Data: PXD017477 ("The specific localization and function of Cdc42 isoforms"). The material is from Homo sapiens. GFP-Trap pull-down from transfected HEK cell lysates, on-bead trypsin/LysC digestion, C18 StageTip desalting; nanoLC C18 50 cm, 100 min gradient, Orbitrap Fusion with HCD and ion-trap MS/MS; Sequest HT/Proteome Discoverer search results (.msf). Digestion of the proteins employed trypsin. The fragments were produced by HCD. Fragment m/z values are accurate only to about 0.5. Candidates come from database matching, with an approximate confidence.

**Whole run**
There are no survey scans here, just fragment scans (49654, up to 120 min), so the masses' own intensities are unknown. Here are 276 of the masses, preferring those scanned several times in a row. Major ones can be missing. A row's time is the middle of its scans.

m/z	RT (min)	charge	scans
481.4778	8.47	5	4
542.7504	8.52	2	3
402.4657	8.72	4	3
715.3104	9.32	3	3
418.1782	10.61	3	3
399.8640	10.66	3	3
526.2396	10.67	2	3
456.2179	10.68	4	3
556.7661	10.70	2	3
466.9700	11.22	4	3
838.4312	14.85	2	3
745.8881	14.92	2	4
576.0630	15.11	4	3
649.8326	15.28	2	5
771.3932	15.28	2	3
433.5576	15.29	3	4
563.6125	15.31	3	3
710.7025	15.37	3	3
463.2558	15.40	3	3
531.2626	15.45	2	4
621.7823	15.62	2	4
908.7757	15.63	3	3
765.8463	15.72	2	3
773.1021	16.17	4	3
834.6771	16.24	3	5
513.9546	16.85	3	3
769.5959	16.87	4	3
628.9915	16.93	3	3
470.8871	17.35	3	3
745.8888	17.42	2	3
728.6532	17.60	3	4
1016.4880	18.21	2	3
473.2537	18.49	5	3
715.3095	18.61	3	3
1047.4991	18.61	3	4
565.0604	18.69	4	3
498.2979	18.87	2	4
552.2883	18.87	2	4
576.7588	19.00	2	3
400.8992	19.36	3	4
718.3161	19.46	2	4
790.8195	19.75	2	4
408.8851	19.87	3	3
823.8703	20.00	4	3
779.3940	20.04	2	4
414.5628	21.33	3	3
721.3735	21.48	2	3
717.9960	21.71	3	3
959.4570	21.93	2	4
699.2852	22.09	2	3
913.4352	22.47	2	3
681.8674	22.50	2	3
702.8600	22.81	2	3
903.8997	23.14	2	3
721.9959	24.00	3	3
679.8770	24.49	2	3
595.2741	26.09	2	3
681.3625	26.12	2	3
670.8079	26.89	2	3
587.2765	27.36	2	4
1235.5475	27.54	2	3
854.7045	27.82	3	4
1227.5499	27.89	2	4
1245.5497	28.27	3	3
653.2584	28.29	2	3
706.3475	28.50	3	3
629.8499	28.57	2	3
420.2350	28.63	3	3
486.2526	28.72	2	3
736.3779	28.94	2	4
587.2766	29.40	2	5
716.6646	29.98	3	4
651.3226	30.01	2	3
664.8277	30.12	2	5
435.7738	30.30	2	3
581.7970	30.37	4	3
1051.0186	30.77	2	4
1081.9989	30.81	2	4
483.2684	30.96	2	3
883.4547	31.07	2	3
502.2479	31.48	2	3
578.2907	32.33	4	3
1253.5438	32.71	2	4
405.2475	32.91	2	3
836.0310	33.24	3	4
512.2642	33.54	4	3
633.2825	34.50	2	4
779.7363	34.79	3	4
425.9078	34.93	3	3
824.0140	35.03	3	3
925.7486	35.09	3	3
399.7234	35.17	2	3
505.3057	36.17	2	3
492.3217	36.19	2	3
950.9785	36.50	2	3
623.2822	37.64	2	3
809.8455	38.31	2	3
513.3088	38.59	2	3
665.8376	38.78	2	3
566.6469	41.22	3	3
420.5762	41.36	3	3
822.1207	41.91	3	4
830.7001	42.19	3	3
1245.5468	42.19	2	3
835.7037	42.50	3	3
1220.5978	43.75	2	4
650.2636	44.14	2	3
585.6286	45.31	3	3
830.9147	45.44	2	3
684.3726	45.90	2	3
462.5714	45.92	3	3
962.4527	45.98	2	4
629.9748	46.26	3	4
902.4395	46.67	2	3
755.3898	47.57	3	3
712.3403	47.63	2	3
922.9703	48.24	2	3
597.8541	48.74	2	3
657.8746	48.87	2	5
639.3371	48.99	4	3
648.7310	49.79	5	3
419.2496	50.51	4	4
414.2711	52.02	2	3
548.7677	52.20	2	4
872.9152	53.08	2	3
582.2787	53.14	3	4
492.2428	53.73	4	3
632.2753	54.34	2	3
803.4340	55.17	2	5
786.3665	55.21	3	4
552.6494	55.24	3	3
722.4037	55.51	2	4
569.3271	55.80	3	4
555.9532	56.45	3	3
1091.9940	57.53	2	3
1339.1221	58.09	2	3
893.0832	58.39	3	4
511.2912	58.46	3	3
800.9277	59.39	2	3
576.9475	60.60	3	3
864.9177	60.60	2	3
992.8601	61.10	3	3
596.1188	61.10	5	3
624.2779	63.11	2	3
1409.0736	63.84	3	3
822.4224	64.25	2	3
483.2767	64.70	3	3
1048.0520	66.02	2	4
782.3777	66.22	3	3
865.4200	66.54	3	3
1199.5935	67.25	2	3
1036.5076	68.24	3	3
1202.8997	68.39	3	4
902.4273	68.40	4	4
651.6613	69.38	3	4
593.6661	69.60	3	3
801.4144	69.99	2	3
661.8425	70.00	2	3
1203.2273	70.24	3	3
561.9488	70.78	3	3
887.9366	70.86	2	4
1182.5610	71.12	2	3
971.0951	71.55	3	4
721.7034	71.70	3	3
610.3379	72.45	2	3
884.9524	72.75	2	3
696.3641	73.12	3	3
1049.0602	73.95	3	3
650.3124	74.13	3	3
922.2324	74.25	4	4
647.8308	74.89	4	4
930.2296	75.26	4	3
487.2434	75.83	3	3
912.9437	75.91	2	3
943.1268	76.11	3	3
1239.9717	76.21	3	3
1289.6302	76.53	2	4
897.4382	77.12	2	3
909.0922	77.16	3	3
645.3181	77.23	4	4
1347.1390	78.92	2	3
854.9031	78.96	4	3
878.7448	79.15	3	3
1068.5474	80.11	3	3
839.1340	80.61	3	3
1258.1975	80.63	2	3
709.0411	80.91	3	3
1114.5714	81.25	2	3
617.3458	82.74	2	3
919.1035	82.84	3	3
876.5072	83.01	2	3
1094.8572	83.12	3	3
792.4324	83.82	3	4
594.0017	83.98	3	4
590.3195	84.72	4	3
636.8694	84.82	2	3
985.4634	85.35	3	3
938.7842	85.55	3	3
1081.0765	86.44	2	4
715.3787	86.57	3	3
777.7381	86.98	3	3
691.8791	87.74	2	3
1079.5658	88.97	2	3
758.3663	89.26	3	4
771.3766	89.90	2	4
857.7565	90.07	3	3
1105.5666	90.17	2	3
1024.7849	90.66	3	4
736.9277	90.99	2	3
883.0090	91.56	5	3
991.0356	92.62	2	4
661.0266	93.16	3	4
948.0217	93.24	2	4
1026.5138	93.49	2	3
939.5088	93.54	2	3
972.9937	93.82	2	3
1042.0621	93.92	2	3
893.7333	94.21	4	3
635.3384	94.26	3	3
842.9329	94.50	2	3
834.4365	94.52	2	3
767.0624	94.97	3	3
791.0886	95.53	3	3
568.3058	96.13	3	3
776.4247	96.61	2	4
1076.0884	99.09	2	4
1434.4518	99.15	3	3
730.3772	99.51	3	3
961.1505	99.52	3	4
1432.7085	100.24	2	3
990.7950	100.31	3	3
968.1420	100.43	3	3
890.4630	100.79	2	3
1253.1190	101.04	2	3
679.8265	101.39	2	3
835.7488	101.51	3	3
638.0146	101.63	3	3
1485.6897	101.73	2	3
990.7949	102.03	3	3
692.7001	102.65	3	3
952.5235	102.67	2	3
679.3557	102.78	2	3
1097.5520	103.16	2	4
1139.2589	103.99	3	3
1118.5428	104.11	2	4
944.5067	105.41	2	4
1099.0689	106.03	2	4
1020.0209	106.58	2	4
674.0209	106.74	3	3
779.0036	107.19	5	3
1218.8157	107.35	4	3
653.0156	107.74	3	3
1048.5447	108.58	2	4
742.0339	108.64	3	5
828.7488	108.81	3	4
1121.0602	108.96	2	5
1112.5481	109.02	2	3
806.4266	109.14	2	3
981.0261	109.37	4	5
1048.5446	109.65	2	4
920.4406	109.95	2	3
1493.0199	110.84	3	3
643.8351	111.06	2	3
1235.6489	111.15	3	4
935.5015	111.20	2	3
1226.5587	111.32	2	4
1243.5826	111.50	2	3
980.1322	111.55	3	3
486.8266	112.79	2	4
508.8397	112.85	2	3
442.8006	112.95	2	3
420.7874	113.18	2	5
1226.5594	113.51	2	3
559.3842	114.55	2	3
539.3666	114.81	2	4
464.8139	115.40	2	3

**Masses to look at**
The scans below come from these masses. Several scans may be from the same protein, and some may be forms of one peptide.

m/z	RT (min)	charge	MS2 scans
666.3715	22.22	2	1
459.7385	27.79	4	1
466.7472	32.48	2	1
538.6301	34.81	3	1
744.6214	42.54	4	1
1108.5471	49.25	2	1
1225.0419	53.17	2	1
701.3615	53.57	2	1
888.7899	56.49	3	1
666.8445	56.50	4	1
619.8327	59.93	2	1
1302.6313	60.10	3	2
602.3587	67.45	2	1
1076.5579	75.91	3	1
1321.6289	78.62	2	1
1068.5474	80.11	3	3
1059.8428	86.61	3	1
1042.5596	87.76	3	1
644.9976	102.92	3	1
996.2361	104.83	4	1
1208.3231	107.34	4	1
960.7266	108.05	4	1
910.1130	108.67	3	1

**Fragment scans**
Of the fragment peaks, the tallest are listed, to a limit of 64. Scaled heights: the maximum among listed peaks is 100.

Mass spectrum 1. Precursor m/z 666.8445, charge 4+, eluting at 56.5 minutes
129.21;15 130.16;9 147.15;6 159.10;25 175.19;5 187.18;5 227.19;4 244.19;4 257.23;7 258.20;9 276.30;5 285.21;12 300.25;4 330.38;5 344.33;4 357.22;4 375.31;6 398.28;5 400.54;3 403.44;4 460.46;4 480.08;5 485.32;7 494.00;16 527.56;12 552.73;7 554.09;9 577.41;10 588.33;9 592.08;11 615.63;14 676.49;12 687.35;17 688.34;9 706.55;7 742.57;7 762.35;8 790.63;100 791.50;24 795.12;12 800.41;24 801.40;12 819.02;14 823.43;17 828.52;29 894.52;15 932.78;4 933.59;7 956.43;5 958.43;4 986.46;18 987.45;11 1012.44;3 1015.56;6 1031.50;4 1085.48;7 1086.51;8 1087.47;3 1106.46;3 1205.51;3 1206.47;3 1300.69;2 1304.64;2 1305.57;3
Peptide call: MRGDQVLWVPGSDHAGIATQAVVEK
Probability correct: 0.99
Alternative assignments: nothing close
Protein: Valine--tRNA ligase, mitochondrial (VARS2, Q5ST30)
Ion assignments: 129.21 [y1-H2O] | 147.15 [y1] | 159.10 [imm W] | 258.20 [y2-H2O] | 276.30 [y2] | 344.33 [b6²⁺] | 357.22 [y3-H2O] | 375.31 [y3] | 494.00 [b8²⁺] | 588.33 [b5] | 592.08 [b10²⁺] | 687.35 [b6] | 688.34 [b6 isotope] | 790.63 [y16²⁺] | 800.41 [b7] | 801.40 [b7 isotope] | 828.52 [y8-NH3] | 986.46 [b8] | 987.45 [b8 isotope] | 1015.56 [y10] | 1085.48 [b9] | 1086.51 [y11] | 1087.47 [y11 isotope]

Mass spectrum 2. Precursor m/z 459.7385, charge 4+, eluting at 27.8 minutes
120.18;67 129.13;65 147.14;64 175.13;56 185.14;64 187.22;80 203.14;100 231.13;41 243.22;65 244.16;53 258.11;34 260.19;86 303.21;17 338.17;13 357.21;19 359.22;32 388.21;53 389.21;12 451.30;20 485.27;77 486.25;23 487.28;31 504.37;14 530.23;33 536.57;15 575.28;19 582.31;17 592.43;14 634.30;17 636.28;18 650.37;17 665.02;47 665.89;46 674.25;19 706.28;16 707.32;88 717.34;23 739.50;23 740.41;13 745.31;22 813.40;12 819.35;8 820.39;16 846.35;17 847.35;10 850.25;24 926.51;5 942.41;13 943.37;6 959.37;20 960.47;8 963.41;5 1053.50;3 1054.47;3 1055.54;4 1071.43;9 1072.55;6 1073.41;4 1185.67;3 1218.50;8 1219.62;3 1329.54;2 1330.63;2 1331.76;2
Peptide call: MVQFEENGRKEIDIK
Probability correct: 0.99
Alternative assignments: nothing close
Protein: T-complex protein 1 subunit gamma (CCT3, P49368)
Ion assignments: 120.18 [imm F] | 129.13 [y1-H2O] | 147.14 [y1] | 203.14 [a2] | 231.13 [b2] | 243.22 [y2-NH3] | 260.19 [y2] | 357.21 [y3-H2O] | 359.22 [b3] | 451.30 [y7²⁺] | 592.43 [y10-H2O²⁺] | 739.50 [y12²⁺] | 745.31 [y6] | 1055.54 [y9-NH3] | 1219.62 [b10]

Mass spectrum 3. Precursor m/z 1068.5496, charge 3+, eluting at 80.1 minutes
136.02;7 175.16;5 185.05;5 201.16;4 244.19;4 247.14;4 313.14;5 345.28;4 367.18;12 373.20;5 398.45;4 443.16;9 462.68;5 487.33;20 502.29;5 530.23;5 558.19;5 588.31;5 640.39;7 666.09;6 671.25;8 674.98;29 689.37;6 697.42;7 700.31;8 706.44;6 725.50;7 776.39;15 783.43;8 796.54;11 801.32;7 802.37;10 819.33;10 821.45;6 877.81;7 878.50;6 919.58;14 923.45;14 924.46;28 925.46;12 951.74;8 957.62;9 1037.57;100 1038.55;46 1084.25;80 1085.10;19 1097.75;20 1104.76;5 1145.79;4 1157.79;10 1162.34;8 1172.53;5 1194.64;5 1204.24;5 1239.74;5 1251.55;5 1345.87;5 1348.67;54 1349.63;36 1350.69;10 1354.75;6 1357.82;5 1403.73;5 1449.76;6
Peptide call: RVVLGDGVQLPPGDYSTTPGGTLFSTTPGGTR
Probability correct: 0.99
Alternative assignments: nothing close
Protein: Eukaryotic translation initiation factor 4E-binding protein 1 (EIF4EBP1, Q13541)
Ion assignments: 136.02 [imm Y] | 175.16 [y1] | 244.19 [y5²⁺] | 345.28 [y7²⁺] | 373.20 [y4-NH3] | 487.33 [y5] | 588.31 [y6] | 640.39 [b6] | 671.25 [y7-H2O] | 674.98 [y14²⁺] | 689.37 [y7] | 697.42 [b7] | 725.50 [y15²⁺] | 776.39 [y8] | 796.54 [b8] | 819.33 [y17²⁺] | 919.58 [b18-H2O²⁺] | 923.45 [y9] | 924.46 [b9] | 925.46 [b9 isotope] | 1037.57 [b10] | 1038.55 [b10 isotope] | 1084.25 [y22²⁺] | 1194.64 [y12] | 1251.55 [y13] | 1348.67 [y14] | 1349.63 [y14 isotope] | 1403.73 [b14] | 1449.76 [y15]

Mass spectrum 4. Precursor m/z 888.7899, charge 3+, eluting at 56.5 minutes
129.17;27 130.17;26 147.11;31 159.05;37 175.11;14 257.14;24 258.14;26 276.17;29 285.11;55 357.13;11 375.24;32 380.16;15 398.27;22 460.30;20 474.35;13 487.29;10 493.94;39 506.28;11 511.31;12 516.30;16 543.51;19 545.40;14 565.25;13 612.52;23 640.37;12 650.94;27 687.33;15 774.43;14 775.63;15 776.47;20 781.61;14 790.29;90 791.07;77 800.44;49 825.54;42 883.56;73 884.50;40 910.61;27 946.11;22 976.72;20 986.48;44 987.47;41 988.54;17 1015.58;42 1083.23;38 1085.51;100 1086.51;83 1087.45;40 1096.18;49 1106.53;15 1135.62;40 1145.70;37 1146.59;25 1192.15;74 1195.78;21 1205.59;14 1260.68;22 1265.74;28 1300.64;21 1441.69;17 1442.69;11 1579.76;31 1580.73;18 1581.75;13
Same neutral mass as scan 1, at another charge and at about the same time. Recurring here: that scan's b7, b8, b8²⁺, b9, y1, y2, y3 and y10.
Peptide call: MRGDQVLWVPGSDHAGIATQAVVEK
Probability correct: 0.99
Alternative assignments: nothing close
Protein: Valine--tRNA ligase, mitochondrial (VARS2, Q5ST30)
Ion assignments: 129.17 [y1-H2O] | 147.11 [y1] | 159.05 [imm W] | 258.14 [y2-H2O] | 276.17 [y2] | 375.24 [y3] | 460.30 [b4] | 474.35 [y4] | 493.94 [b8²⁺] | 543.51 [b9²⁺] | 545.40 [y5] | 612.52 [y12²⁺] | 687.33 [b6] | 774.43 [y7] | 790.29 [y16²⁺ or b14²⁺] | 800.44 [b7] | 825.54 [b15²⁺] | 910.61 [b17²⁺] | 946.11 [b18²⁺] | 986.48 [b8] | 1015.58 [y10] | 1085.51 [b9] | 1096.18 [b21²⁺] | 1145.70 [b22²⁺] | 1441.69 [b13] | 1442.69 [b13 isotope] | 1579.76 [y16] | 1580.73 [y16 isotope]

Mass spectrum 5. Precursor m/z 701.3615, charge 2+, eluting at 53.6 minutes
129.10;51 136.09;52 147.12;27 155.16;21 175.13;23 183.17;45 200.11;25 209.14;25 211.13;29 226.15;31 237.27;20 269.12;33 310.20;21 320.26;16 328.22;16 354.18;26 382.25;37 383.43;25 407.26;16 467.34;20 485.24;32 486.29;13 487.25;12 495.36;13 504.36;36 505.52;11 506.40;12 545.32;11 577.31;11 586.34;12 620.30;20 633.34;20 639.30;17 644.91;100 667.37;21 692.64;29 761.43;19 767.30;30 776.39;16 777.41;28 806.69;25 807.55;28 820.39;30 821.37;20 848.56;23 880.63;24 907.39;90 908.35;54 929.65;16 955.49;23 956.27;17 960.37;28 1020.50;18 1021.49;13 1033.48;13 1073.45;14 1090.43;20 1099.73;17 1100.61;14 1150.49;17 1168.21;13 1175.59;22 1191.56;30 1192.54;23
Peptide call: LPGNISSLNVECR
Probability correct: 0.90
Alternative assignments: nothing close
Protein: Poly(ADP-ribose) glycohydrolase (PARG, Q86W56)
Ion assignments: 175.13 [y1] | 183.17 [a2] | 211.13 [b2] | 354.18 [a4] | 382.25 [b4] | 407.26 [y3] | 467.34 [a5] | 495.36 [b5] | 620.30 [y5] | 644.91 [y12²⁺] | 692.64 [precursor-H2O²⁺] | 820.39 [y7] | 821.37 [y7 isotope] | 907.39 [y8] | 908.35 [y8 isotope] | 1020.50 [y9] | 1021.49 [y9 isotope] | 1191.56 [y11] | 1192.54 [y11 isotope]

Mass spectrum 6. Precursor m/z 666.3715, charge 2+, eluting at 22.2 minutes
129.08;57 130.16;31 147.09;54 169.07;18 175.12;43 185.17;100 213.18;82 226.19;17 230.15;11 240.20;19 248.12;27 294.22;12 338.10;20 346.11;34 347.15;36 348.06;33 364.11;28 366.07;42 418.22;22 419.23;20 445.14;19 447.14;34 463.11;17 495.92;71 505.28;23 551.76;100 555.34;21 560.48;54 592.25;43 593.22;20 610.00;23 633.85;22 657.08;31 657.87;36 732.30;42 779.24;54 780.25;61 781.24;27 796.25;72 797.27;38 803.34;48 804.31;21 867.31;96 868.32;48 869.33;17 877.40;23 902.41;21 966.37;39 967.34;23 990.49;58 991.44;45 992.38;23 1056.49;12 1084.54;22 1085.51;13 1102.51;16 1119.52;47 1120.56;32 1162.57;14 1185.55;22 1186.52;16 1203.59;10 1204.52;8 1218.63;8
Peptide call: LVEPLRATCTTK
Probability correct: 0.90
Alternative assignments: nothing close
Protein: Cullin-associated NEDD8-dissociated protein 1 (CAND1, Q86VP6)
Ion assignments: 129.08 [y1-H2O] | 147.09 [y1] | 185.17 [a2] | 213.18 [b2] | 230.15 [y2-H2O] | 248.12 [y2] | 447.14 [y8²⁺] | 495.92 [y9²⁺] | 560.48 [y10²⁺] | 610.00 [y11²⁺] | 657.08 [precursor-H2O²⁺] | 780.25 [y7] | 781.24 [y7 isotope] | 990.49 [y9] | 991.44 [y9 isotope] | 1084.54 [b10] | 1085.51 [b10 isotope] | 1102.51 [y10-NH3] | 1119.52 [y10] | 1120.56 [y10 isotope] | 1185.55 [b11] | 1186.52 [b11 isotope] | 1218.63 [y11]

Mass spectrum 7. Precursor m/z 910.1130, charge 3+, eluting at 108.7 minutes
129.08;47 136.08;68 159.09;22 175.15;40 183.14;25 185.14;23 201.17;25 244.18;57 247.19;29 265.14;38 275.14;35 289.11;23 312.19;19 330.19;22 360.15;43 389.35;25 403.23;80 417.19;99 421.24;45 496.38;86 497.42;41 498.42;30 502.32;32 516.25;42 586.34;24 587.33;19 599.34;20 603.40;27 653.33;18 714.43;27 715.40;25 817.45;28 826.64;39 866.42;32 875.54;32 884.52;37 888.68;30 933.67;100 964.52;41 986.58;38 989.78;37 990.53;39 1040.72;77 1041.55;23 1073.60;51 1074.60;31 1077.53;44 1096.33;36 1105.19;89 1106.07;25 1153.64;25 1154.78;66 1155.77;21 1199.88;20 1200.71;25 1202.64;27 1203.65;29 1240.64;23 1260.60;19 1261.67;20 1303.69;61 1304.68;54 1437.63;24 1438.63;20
Peptide call: EYQVETIVDTLCTNMLSDKEQLR
Probability correct: 0.90
Alternative assignments: nothing close
Protein: Cullin-associated NEDD8-dissociated protein 1 (CAND1, Q86VP6)
Ion assignments: 136.08 [imm Y] | 175.15 [y1] | 265.14 [a2] | 275.14 [b2-H2O] | 403.23 [b3-H2O] | 421.24 [b3] | 817.45 [y14-H2O²⁺] | 826.64 [y14²⁺] | 875.54 [y7] | 933.67 [y16²⁺] | 989.78 [y17²⁺] | 1040.72 [y18²⁺] | 1077.53 [b9] | 1105.19 [y19²⁺] | 1154.78 [y20²⁺] | 1437.63 [y12] | 1438.63 [y12 isotope]

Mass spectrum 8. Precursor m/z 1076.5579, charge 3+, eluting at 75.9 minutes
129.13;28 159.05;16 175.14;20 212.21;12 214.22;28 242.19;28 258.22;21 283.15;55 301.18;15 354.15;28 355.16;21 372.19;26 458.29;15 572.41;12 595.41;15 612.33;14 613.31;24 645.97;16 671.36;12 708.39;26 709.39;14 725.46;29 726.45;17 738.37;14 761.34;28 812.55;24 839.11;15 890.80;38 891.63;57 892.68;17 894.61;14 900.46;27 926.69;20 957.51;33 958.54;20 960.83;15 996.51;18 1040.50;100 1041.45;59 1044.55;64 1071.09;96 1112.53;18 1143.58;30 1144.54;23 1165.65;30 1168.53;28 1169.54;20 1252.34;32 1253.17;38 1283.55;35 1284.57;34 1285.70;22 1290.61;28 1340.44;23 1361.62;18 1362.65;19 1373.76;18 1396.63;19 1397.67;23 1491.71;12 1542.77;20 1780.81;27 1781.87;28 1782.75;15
Peptide call: QLLKELPSEQQEQWEAFVSGPLAETNKK
Probability correct: 0.90
Alternative assignments: nothing close
Protein: Serine/threonine-protein phosphatase 6 regulatory subunit 1 (PPP6R1, Q9UPN7)
Ion assignments: 129.13 [y1-H2O] | 159.05 [imm W] | 214.22 [a2] | 242.19 [b2 or b4²⁺] | 258.22 [y2-NH3] | 372.19 [y3-NH3] | 572.41 [y11²⁺] | 595.41 [b5-NH3] | 612.33 [b5] | 708.39 [b6-NH3] | 709.39 [b6-NH3 isotope] | 725.46 [b6] | 726.45 [b6 isotope] | 839.11 [y15²⁺] | 900.46 [y8] | 957.51 [y9] | 958.54 [y9 isotope] | 996.51 [y26³⁺] | 1044.55 [y10] | 1143.58 [y11] | 1144.54 [y11 isotope] | 1252.34 [y22²⁺] | 1290.61 [y12] | 1361.62 [y13] | 1362.65 [y13 isotope]

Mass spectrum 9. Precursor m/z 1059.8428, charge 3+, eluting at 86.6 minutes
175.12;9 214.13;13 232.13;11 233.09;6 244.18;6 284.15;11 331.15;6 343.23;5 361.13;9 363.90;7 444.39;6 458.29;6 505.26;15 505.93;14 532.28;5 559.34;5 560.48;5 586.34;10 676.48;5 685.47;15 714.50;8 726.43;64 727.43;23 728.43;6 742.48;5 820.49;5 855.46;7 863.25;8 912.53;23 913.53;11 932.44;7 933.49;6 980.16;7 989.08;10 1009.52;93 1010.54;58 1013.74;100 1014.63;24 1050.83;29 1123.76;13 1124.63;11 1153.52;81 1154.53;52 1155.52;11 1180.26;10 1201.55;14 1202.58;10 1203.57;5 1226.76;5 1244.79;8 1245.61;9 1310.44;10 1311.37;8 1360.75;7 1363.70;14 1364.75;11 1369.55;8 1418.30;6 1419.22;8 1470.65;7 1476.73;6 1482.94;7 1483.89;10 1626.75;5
Peptide call: VNEDTM[+15.9949]E[-18.0106]LIRGPDGVCIPCQPGEPGQLVGR
Probability correct: 0.15
Alternative assignments: VNEDT[-18.0106]M[+15.9949]ELIRGPDGVCIPCQPGEPGQLVGR (0.15)
Too few site-determining ions to place the modification firmly.
Protein: Long-chain fatty acid transport protein 4 (SLC27A4, Q6P1M0), if the peptide is right
Ion assignments for the first candidate: 175.12 [y1] | 214.13 [b2] | 232.13 [y2] | 331.15 [y3] | 343.23 [b3] | 363.90 [y7²⁺] | 444.39 [y4] | 458.29 [b4] | 505.26 [y10²⁺] | 559.34 [b5] | 726.43 [y7] | 727.43 [y7 isotope] | 912.53 [y9] | 913.53 [y9 isotope] | 989.08 [y28³⁺] | 1009.52 [y10] | 1010.54 [y10 isotope] | 1153.52 [b22-H2O²⁺ or b22-NH3²⁺] | 1226.76 [b23²⁺] | 1310.44 [y25²⁺] | 1360.75 [y26²⁺] | 1418.30 [y27²⁺] | 1482.94 [y28²⁺]

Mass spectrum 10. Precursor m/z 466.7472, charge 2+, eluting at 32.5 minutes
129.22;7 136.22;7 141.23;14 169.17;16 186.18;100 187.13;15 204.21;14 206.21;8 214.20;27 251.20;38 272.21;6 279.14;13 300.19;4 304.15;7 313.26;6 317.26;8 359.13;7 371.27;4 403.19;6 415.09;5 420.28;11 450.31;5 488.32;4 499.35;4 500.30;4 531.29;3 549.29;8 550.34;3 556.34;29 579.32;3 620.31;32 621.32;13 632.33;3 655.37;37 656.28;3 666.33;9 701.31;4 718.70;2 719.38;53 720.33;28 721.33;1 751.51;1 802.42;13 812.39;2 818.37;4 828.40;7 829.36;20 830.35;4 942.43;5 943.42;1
Peptide call: NVVAECLGK
Probability correct: 0.90
Alternative assignments: nothing close
Protein: Cullin-associated NEDD8-dissociated protein 1 (CAND1, Q86VP6)
Ion assignments: 129.22 [y1-H2O] | 186.18 [a2] | 204.21 [y2] | 214.20 [b2] | 300.19 [y3-NH3] | 313.26 [b3] | 317.26 [y3] | 403.19 [y4-NH3] | 420.28 [y4] | 531.29 [y5-H2O] | 549.29 [y5] | 550.34 [y5 isotope] | 620.31 [y6] | 621.32 [y6 isotope] | 719.38 [y7] | 720.33 [y7 isotope] | 818.37 [y8]

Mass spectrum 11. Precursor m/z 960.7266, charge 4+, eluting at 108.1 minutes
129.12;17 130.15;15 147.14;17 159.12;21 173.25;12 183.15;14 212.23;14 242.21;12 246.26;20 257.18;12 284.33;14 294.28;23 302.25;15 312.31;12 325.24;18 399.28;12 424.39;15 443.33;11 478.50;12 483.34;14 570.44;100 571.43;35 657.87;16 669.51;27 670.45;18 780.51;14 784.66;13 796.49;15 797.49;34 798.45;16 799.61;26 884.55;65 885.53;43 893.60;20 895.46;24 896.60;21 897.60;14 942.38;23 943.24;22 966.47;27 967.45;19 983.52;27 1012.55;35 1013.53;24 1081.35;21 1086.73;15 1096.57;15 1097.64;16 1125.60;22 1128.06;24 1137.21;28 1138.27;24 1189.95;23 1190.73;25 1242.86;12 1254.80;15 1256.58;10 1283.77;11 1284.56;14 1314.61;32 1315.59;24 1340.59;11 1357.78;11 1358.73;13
Peptide call: QTRPVQSWLCDPDAMEQGETPLTMLQSQVPNIVK
Probability correct: 0.90
Alternative assignments: nothing close
Protein: Cullin-associated NEDD8-dissociated protein 1 (CAND1, Q86VP6)
Ion assignments: 129.12 [y1-H2O] | 147.14 [y1] | 159.12 [imm W] | 242.21 [b4²⁺] | 246.26 [y2] | 399.28 [b7²⁺ or y7²⁺] | 483.34 [b4] | 570.44 [y5] | 571.43 [y5 isotope] | 657.87 [b11²⁺] | 669.51 [y6] | 780.51 [y7-NH3 or b7-NH3] | 784.66 [y14²⁺] | 797.49 [y7 or b7] | 799.61 [b14²⁺] | 884.55 [y8] | 885.53 [y8 isotope] | 966.47 [b8-NH3] | 967.45 [b8-NH3 isotope] | 983.52 [b8] | 1012.55 [y9] | 1013.53 [y9 isotope] | 1086.73 [b19²⁺] | 1096.57 [b9] | 1125.60 [y10] | 1128.06 [b20-H2O²⁺] | 1137.21 [b20²⁺] | 1254.80 [y23-H2O²⁺] | 1256.58 [y11] | 1283.77 [b23-H2O²⁺] | 1314.61 [b11] | 1315.59 [b11 isotope] | 1357.78 [y12]

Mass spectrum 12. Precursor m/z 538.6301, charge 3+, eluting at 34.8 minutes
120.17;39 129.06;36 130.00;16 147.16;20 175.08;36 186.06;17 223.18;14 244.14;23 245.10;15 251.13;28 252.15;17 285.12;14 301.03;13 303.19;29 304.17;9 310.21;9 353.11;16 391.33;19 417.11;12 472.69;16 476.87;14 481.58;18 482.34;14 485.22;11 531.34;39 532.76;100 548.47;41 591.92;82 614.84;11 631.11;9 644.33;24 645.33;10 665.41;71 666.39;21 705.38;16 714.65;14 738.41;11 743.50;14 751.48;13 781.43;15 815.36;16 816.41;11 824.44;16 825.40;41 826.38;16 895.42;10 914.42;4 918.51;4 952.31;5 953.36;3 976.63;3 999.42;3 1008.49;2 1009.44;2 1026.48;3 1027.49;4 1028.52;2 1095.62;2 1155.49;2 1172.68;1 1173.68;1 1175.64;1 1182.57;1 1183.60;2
Peptide call: QGVFSSLNHIVEKR
Probability correct: 0.99
Alternative assignments: nothing close
Protein: Integrator complex subunit 3 (INTS3, Q68E01)
Ion assignments: 120.17 [imm F] | 175.08 [y1] | 186.06 [b2] | 285.12 [b3] | 303.19 [y2] | 391.33 [y6²⁺] | 417.11 [b8²⁺] | 476.87 [b9-H2O²⁺ or y12³⁺] | 531.34 [y4] | 532.76 [precursor-H2O³⁺] | 548.47 [y9²⁺] | 591.92 [y10²⁺ or b11²⁺] | 644.33 [y5] | 645.33 [y5 isotope] | 665.41 [y11²⁺] | 743.50 [y13²⁺] | 781.43 [y6] | 815.36 [b8-H2O] | 895.42 [y7] | 1008.49 [y8] | 1095.62 [y9]

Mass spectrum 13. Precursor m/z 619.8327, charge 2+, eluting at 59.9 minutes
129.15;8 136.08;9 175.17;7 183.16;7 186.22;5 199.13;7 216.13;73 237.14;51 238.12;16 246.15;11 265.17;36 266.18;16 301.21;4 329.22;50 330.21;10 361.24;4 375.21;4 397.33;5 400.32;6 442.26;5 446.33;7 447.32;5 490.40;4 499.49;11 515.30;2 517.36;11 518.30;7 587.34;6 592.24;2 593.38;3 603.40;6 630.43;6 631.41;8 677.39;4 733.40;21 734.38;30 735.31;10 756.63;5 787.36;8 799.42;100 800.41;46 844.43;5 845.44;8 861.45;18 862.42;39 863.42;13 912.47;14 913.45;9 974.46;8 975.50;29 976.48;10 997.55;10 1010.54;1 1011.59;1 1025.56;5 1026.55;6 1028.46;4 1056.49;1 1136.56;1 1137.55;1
Peptide call: TYIQCIAAISR
Probability correct: 0.90
Alternative assignments: nothing close
Protein: Cullin-associated NEDD8-dissociated protein 1 (CAND1, Q86VP6)
Ion assignments: 136.08 [imm Y] | 175.17 [y1] | 237.14 [a2] | 265.17 [b2] | 375.21 [y3] | 446.33 [y4] | 517.36 [y5] | 592.24 [b5-NH3] | 630.43 [y6] | 733.40 [y7] | 844.43 [y8-NH3] | 861.45 [y8] | 974.46 [y9] | 1137.55 [y10]

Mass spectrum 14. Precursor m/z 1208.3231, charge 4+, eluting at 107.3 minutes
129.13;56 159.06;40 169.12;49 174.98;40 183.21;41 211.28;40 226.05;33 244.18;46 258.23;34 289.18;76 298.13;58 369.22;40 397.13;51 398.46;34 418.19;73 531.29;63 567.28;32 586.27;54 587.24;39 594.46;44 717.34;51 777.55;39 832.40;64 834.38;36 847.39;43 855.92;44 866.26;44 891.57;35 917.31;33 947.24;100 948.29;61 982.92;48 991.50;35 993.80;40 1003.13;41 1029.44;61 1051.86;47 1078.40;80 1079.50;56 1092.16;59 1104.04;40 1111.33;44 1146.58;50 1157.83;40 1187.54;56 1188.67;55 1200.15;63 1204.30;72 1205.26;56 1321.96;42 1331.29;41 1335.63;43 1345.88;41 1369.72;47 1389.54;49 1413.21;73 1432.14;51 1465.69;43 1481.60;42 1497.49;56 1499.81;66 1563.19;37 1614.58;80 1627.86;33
Peptide call: KPKPEFPVYTPLETTYIQSYDHGTSIEEIEEQMDDWLENR selected as M+2
Probability correct: 0.90
Alternative assignments: nothing close
Protein: DnaJ homolog subfamily C member 1 (DNAJC1, Q96KC8)
Ion assignments: 159.06 [imm W] | 174.98 [y1] | 226.05 [b2 or b4²⁺] | 289.18 [y2] | 418.19 [y3] | 531.29 [y4] | 594.46 [b10²⁺] | 717.34 [y5] | 832.40 [y6] | 1003.13 [b17²⁺] | 1078.40 [y8] | 1079.50 [y8 isotope] | 1187.54 [b10] | 1335.63 [y10] | 1497.49 [b26²⁺] | 1627.86 [b14]

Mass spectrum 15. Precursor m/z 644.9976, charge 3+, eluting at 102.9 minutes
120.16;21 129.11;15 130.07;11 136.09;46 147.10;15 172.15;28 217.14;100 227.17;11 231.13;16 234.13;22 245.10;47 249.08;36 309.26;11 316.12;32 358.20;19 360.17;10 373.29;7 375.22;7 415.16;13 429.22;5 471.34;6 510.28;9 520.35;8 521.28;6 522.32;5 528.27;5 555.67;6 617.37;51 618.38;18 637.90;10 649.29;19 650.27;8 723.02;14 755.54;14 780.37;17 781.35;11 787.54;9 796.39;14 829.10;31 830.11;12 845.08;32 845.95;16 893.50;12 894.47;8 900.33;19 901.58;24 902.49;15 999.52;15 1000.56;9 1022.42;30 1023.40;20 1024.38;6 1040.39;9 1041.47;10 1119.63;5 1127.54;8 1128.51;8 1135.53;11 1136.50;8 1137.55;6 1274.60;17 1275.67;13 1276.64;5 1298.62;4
Peptide call: MLDEAVFQVFKDYISK
Probability correct: 0.99
Alternative assignments: nothing close
Protein: Neuron navigator 1 (NAV1, Q8NEY1)
Ion assignments: 120.16 [imm F] | 129.11 [y1-H2O] | 136.09 [imm Y] | 147.10 [y1] | 217.14 [a2] | 227.17 [b2-H2O] | 234.13 [y2] | 245.10 [b2] | 360.17 [b3] | 510.28 [y4] | 637.90 [y10²⁺] | 723.02 [y12²⁺] | 787.54 [y13²⁺] | 845.08 [y14²⁺] | 900.33 [y7] | 901.58 [y15²⁺] | 999.52 [y8] | 1000.56 [y8 isotope] | 1127.54 [y9] | 1274.60 [y10] | 1275.67 [y10 isotope]

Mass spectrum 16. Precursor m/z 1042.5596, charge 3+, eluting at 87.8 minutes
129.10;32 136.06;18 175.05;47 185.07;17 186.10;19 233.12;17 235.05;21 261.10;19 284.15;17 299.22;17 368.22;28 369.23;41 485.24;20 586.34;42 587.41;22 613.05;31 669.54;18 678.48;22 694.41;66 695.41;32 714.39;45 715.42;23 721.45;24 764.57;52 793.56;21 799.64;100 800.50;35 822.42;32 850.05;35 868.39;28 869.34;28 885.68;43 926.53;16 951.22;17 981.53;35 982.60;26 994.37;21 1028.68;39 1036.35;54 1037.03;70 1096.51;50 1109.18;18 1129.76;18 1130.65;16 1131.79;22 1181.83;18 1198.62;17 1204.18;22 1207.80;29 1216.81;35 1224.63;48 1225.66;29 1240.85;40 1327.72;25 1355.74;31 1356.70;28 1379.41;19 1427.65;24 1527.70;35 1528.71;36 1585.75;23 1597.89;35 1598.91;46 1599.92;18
Peptide call: VIRPLDQPSSFDATPYIKDLFTCTIKR selected as M+1
Probability correct: 0.90
Alternative assignments: nothing close
Protein: Cullin-associated NEDD8-dissociated protein 1 (CAND1, Q86VP6)
Ion assignments: 136.06 [imm Y] | 175.05 [y1] | 185.07 [b3²⁺ or a2] | 369.23 [b3] | 613.05 [y10²⁺] | 669.54 [y11²⁺ or b12-H2O²⁺] | 678.48 [b12²⁺] | 694.41 [b6] | 695.41 [b6 isotope] | 721.45 [y6] | 764.57 [b14²⁺] | 799.64 [y13²⁺] | 822.42 [b7] | 850.05 [y14²⁺] | 868.39 [y7] | 885.68 [y15²⁺] | 951.22 [b17²⁺] | 981.53 [y8] | 982.60 [y8 isotope] | 1036.35 [precursor-H2O³⁺] | 1096.51 [y9] | 1224.63 [y10] | 1225.66 [y10 isotope] | 1327.72 [a12] | 1527.70 [b14] | 1528.71 [b14 isotope] | 1597.89 [y13]

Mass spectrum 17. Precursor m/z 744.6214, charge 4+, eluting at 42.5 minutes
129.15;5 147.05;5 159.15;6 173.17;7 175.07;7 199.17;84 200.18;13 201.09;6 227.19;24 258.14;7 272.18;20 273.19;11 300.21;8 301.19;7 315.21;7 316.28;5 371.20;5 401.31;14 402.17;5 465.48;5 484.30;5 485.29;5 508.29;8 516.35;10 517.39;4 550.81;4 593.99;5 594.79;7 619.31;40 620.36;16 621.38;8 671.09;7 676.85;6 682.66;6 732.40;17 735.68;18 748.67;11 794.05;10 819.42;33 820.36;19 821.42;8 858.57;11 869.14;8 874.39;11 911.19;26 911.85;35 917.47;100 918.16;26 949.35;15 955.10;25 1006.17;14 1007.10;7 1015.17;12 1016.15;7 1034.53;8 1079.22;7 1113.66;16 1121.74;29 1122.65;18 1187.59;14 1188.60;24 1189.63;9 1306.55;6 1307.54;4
Peptide call: LIEQIHPSKDENQHSNASQSLCDIIR
Probability correct: 0.90
Alternative assignments: nothing close
Protein: Serine/threonine-protein phosphatase 6 regulatory subunit 1 (PPP6R1, Q9UPN7)
Ion assignments: 175.07 [y1] | 199.17 [a2] | 227.19 [b2] | 401.31 [y3] | 402.17 [y3 isotope] | 484.30 [b4] | 516.35 [y4] | 517.39 [y4 isotope] | 619.31 [y5] | 620.36 [y5 isotope] | 732.40 [y6] | 794.05 [y21³⁺] | 819.42 [y7] | 820.36 [y7 isotope] | 874.39 [y23³⁺] | 917.47 [y24³⁺] | 955.10 [y25³⁺] | 1006.17 [b18-H2O²⁺] | 1015.17 [b18²⁺] | 1034.53 [y9] | 1079.22 [b19²⁺] | 1113.66 [b20-H2O²⁺] | 1121.74 [y20²⁺] | 1306.55 [y12] | 1307.54 [y12 isotope]

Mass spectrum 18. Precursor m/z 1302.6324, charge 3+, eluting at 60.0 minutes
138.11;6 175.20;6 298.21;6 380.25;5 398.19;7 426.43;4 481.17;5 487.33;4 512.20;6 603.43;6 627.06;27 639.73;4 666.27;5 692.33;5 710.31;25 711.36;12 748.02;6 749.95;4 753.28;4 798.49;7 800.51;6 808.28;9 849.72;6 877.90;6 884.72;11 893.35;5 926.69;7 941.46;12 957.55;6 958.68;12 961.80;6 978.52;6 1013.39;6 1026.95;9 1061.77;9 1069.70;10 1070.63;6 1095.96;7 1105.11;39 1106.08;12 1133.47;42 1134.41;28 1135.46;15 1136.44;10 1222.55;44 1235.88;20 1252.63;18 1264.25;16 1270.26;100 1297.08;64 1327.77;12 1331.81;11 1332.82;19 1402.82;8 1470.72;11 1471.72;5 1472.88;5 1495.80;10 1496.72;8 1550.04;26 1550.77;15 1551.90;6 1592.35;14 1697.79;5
Peptide call: NS(ph)PVTKTPPRDLPTIPGVTSPSSDEPPMEASQSHLR
Probability correct: 0.55
Alternative assignments: NSPVT(ph)KTPPRDLPTIPGVTSPSSDEPPMEASQSHLR (0.20); NSPVTKT(ph)PPRDLPTIPGVTSPSSDEPPMEASQSHLR (0.10)
Too few site-determining ions to place the modification firmly.
Protein: Eukaryotic translation initiation factor 4E-binding protein 1 (EIF4EBP1, Q13541)
Ion assignments for the first candidate: 175.20 [y1] | 380.25 [b4-H3PO4] | 481.17 [b5-H3PO4] | 512.20 [y4] | 627.06 [y11²⁺] | 710.31 [b7-H3PO4 or y6-NH3] | 798.49 [y7] | 800.51 [b15-H3PO4²⁺] | 808.28 [b7] | 877.90 [b17-H3PO4²⁺] | 884.72 [y16²⁺] | 926.69 [b17²⁺] | 978.52 [y18²⁺] | 1026.95 [b19²⁺] | 1069.70 [b21-H3PO4²⁺] | 1095.96 [y21-H2O²⁺] | 1105.11 [y21²⁺] | 1252.63 [y11] | 1270.26 [precursor-H3PO4³⁺] | 1327.77 [b25²⁺] | 1550.04 [y29²⁺]

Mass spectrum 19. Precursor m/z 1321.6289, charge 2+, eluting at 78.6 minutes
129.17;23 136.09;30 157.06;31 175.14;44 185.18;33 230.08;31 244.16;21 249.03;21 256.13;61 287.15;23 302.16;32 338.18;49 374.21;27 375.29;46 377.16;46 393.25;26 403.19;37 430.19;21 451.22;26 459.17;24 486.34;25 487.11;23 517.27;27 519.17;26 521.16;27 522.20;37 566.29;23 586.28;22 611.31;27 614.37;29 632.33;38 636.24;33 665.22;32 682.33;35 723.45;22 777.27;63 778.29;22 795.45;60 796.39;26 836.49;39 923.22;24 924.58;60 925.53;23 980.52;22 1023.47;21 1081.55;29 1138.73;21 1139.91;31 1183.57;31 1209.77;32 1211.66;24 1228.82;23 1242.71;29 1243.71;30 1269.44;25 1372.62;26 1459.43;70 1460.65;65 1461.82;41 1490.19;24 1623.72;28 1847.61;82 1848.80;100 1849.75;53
Peptide call: AIAFTQYPQYSCSTTGSSLNAIYR
Probability correct: 0.90
Alternative assignments: nothing close
Protein: Ferrochelatase, mitochondrial (FECH, P22830)
Ion assignments: 136.09 [imm Y] | 157.06 [a2 or y1-H2O] | 175.14 [y1] | 185.18 [b2] | 256.13 [b3] | 338.18 [y2] | 403.19 [b4] | 451.22 [y3] | 486.34 [b5-H2O] | 522.20 [y4] | 614.37 [b6-H2O] | 632.33 [b6] | 636.24 [y5] | 795.45 [b7] | 796.39 [b7 isotope] | 836.49 [y7] | 924.58 [y17²⁺] | 980.52 [y9] | 1081.55 [y10] | 1183.57 [b10] | 1242.71 [a11] | 1372.62 [y13]

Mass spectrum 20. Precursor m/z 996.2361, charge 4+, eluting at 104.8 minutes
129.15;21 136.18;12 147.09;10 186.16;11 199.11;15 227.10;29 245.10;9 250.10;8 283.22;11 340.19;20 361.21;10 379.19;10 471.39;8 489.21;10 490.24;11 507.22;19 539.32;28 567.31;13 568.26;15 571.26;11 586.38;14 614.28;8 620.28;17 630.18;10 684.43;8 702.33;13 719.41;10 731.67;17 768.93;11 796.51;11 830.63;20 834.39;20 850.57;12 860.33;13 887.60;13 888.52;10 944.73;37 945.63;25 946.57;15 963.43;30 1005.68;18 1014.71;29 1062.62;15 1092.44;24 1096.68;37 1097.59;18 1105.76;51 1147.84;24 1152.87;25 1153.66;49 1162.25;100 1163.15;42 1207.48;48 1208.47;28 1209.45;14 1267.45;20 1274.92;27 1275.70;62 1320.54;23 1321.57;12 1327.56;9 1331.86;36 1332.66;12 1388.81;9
Peptide call: FDLHTSSHLDTLLEREDLSLPELLDEEDVLQECK
Probability correct: 0.90
Alternative assignments: nothing close
Protein: Serine/threonine-protein phosphatase 6 regulatory subunit 1 (PPP6R1, Q9UPN7)
Ion assignments: 129.15 [y1-H2O] | 147.09 [y1] | 245.10 [b2-H2O] | 250.10 [y2] | 379.19 [y3] | 489.21 [y4-H2O] | 507.22 [y4] | 614.28 [b5] | 620.28 [y5] | 684.43 [b12²⁺] | 702.33 [y6-NH3] | 719.41 [y6] | 834.39 [y7] | 850.57 [b22³⁺] | 963.43 [y8] | 1005.68 [b17²⁺] | 1092.44 [y9] | 1096.68 [b19-H2O²⁺] | 1105.76 [b19²⁺] | 1162.25 [b20²⁺] | 1207.48 [y10] | 1208.47 [y10 isotope] | 1320.54 [y11] | 1321.57 [y11 isotope] | 1331.86 [b23²⁺]

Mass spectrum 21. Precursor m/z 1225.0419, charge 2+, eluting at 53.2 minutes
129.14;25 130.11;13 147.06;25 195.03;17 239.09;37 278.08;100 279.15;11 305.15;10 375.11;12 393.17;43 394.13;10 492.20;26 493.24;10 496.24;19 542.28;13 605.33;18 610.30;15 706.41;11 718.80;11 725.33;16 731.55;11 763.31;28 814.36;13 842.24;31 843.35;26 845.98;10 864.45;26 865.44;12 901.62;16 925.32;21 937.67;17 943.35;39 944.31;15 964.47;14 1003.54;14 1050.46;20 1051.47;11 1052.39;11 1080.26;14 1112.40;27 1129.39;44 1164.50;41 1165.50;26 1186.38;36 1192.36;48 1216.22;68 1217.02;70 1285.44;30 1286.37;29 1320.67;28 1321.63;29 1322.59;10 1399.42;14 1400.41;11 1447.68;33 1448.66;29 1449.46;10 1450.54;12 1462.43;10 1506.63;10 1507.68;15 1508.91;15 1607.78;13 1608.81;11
Peptide call: HTQENCETWGVNGETGTLVDMK
Probability correct: 0.90
Alternative assignments: nothing close
Protein: T-complex protein 1 subunit gamma (CCT3, P49368)
Ion assignments: 129.14 [y1-H2O] | 147.06 [y1] | 239.09 [b2] | 278.08 [y2] | 375.11 [y3-H2O] | 393.17 [y3] | 394.13 [y3 isotope] | 492.20 [y4] | 493.24 [y4 isotope] | 496.24 [b4] | 605.33 [y5] | 610.30 [b5] | 706.41 [y6] | 763.31 [y7] | 814.36 [a7] | 842.24 [b7] | 864.45 [y8] | 865.44 [y8 isotope] | 925.32 [b8-H2O] | 943.35 [b8] | 944.31 [b8 isotope] | 1050.46 [y10] | 1051.47 [y10 isotope] | 1112.40 [b9-NH3] | 1129.39 [b9] | 1164.50 [y11] | 1165.50 [y11 isotope] | 1186.38 [b10] | 1216.22 [precursor-H2O²⁺] | 1217.02 [precursor-NH3²⁺] | 1285.44 [b11] | 1286.37 [b11 isotope] | 1320.67 [y13] | 1399.42 [b12] | 1400.41 [b12 isotope] | 1506.63 [y14] | 1607.78 [y15] | 1608.81 [y15 isotope]

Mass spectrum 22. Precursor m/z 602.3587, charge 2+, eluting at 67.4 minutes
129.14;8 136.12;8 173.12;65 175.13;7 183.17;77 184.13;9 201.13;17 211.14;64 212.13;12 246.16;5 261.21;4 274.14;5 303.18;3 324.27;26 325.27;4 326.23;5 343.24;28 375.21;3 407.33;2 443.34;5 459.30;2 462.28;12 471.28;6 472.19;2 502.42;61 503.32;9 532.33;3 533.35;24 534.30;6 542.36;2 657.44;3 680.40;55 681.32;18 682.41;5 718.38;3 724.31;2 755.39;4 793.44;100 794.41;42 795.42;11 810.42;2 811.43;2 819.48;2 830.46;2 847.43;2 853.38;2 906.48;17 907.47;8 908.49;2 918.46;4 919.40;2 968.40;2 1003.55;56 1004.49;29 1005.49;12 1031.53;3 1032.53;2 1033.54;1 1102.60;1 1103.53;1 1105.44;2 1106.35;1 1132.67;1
Peptide call: TVPILFASTVR
Probability correct: 0.99
Alternative assignments: nothing close
Protein: Long-chain fatty acid transport protein 4 (SLC27A4, Q6P1M0)
Ion assignments: 173.12 [a2] | 175.13 [y1] | 183.17 [b2-H2O] | 201.13 [b2] | 274.14 [y2] | 375.21 [y3] | 462.28 [y4] | 502.42 [y9²⁺] | 533.35 [y5] | 534.30 [y5 isotope] | 680.40 [y6] | 681.32 [y6 isotope] | 793.44 [y7] | 794.41 [y7 isotope] | 906.48 [y8] | 907.47 [y8 isotope] | 1003.55 [y9] | 1004.49 [y9 isotope]

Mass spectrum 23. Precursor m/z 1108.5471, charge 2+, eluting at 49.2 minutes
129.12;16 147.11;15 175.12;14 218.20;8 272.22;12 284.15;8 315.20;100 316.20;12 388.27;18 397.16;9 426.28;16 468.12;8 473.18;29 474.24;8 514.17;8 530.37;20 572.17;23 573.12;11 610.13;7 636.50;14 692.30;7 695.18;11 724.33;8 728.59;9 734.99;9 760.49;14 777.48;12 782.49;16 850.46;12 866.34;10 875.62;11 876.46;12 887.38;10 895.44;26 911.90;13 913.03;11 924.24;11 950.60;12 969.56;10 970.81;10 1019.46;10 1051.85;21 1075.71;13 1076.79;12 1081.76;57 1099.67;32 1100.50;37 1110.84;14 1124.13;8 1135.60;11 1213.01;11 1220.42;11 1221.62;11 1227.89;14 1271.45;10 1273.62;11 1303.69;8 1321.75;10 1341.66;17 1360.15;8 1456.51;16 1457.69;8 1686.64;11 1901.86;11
Peptide call: GSRGDVPILTTEDDMVSQPAK
Probability correct: 0.99
Alternative assignments: nothing close
Protein: Metaxin-3 (MTX3, Q5HYI7)
Ion assignments: 129.12 [y1-H2O] | 147.11 [y1] | 218.20 [y2] | 284.15 [b3-NH3] | 315.20 [y3] | 426.28 [y4-NH3] | 473.18 [b5] | 474.24 [b5 isotope] | 530.37 [y5] | 572.17 [b6] | 573.12 [b6 isotope] | 760.49 [y7] | 782.49 [b8] | 875.62 [y8] | 887.38 [b17²⁺] | 895.44 [b9] | 1099.67 [precursor-H2O²⁺] | 1100.50 [precursor-NH3²⁺] | 1220.42 [y11] | 1321.75 [y12] | 1341.66 [b13] | 1456.51 [b14] | 1457.69 [b14 isotope] | 1686.64 [b16] | 1901.86 [b18]

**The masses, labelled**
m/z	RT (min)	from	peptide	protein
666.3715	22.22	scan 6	LVEPLRATCTTK	CAND1
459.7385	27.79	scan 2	MVQFEENGRKEIDIK	CCT3
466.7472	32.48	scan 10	NVVAECLGK	CAND1
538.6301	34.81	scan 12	QGVFSSLNHIVEKR	INTS3
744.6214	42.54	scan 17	LIEQIHPSKDENQHSNASQSLCDIIR	PPP6R1
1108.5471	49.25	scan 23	GSRGDVPILTTEDDMVSQPAK	MTX3
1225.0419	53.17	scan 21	HTQENCETWGVNGETGTLVDMK	CCT3
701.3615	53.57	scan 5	LPGNISSLNVECR	PARG
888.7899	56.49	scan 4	MRGDQVLWVPGSDHAGIATQAVVEK	VARS2
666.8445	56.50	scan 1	MRGDQVLWVPGSDHAGIATQAVVEK	VARS2
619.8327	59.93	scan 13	TYIQCIAAISR	CAND1
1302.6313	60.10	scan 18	NS(ph)PVTKTPPRDLPTIPGVTSPSSDEPPMEASQSHLR (site uncertain)	EIF4EBP1
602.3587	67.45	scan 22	TVPILFASTVR	SLC27A4
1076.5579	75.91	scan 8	QLLKELPSEQQEQWEAFVSGPLAETNKK	PPP6R1
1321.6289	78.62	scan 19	AIAFTQYPQYSCSTTGSSLNAIYR	FECH
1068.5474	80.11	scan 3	RVVLGDGVQLPPGDYSTTPGGTLFSTTPGGTR	EIF4EBP1
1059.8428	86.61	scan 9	VNEDTM[+15.9949]E[-18.0106]LIRGPDGVCIPCQPGEPGQLVGR (only a guess)	SLC27A4, if the peptide is right
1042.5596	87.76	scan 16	VIRPLDQPSSFDATPYIKDLFTCTIKR selected as M+1	CAND1
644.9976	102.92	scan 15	MLDEAVFQVFKDYISK	NAV1
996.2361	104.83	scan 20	FDLHTSSHLDTLLEREDLSLPELLDEEDVLQECK	PPP6R1
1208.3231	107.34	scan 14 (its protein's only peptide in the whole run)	KPKPEFPVYTPLETTYIQSYDHGTSIEEIEEQMDDWLENR selected as M+2	DNAJC1 (rests on one peptide)
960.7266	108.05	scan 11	QTRPVQSWLCDPDAMEQGETPLTMLQSQVPNIVK	CAND1
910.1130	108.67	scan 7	EYQVETIVDTLCTNMLSDKEQLR	CAND1

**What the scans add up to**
- Scans 2 and 21: 2 peptides of T-complex protein 1 subunit gamma (CCT3, P49368). These scans cover residues 182-196 and 470-491 of its 545 residues.
- Scans 3 and 18: 2 peptides of Eukaryotic translation initiation factor 4E-binding protein 1 (EIF4EBP1, Q13541). These scans cover residues 20-51 and 64-99 of its 118 residues.
- Scans 6, 7, 10, 11, 13 and 16: 6 peptides of Cullin-associated NEDD8-dissociated protein 1 (CAND1, Q86VP6). These scans cover residues 81-103, 233-243, 404-437, 549-575, 949-957 and 1145-1156 of its 1230 residues.
- Scans 8, 17 and 20: 3 peptides of Serine/threonine-protein phosphatase 6 regulatory subunit 1 (PPP6R1, Q9UPN7). These scans cover residues 5-38, 195-220 and 489-516 of its 881 residues.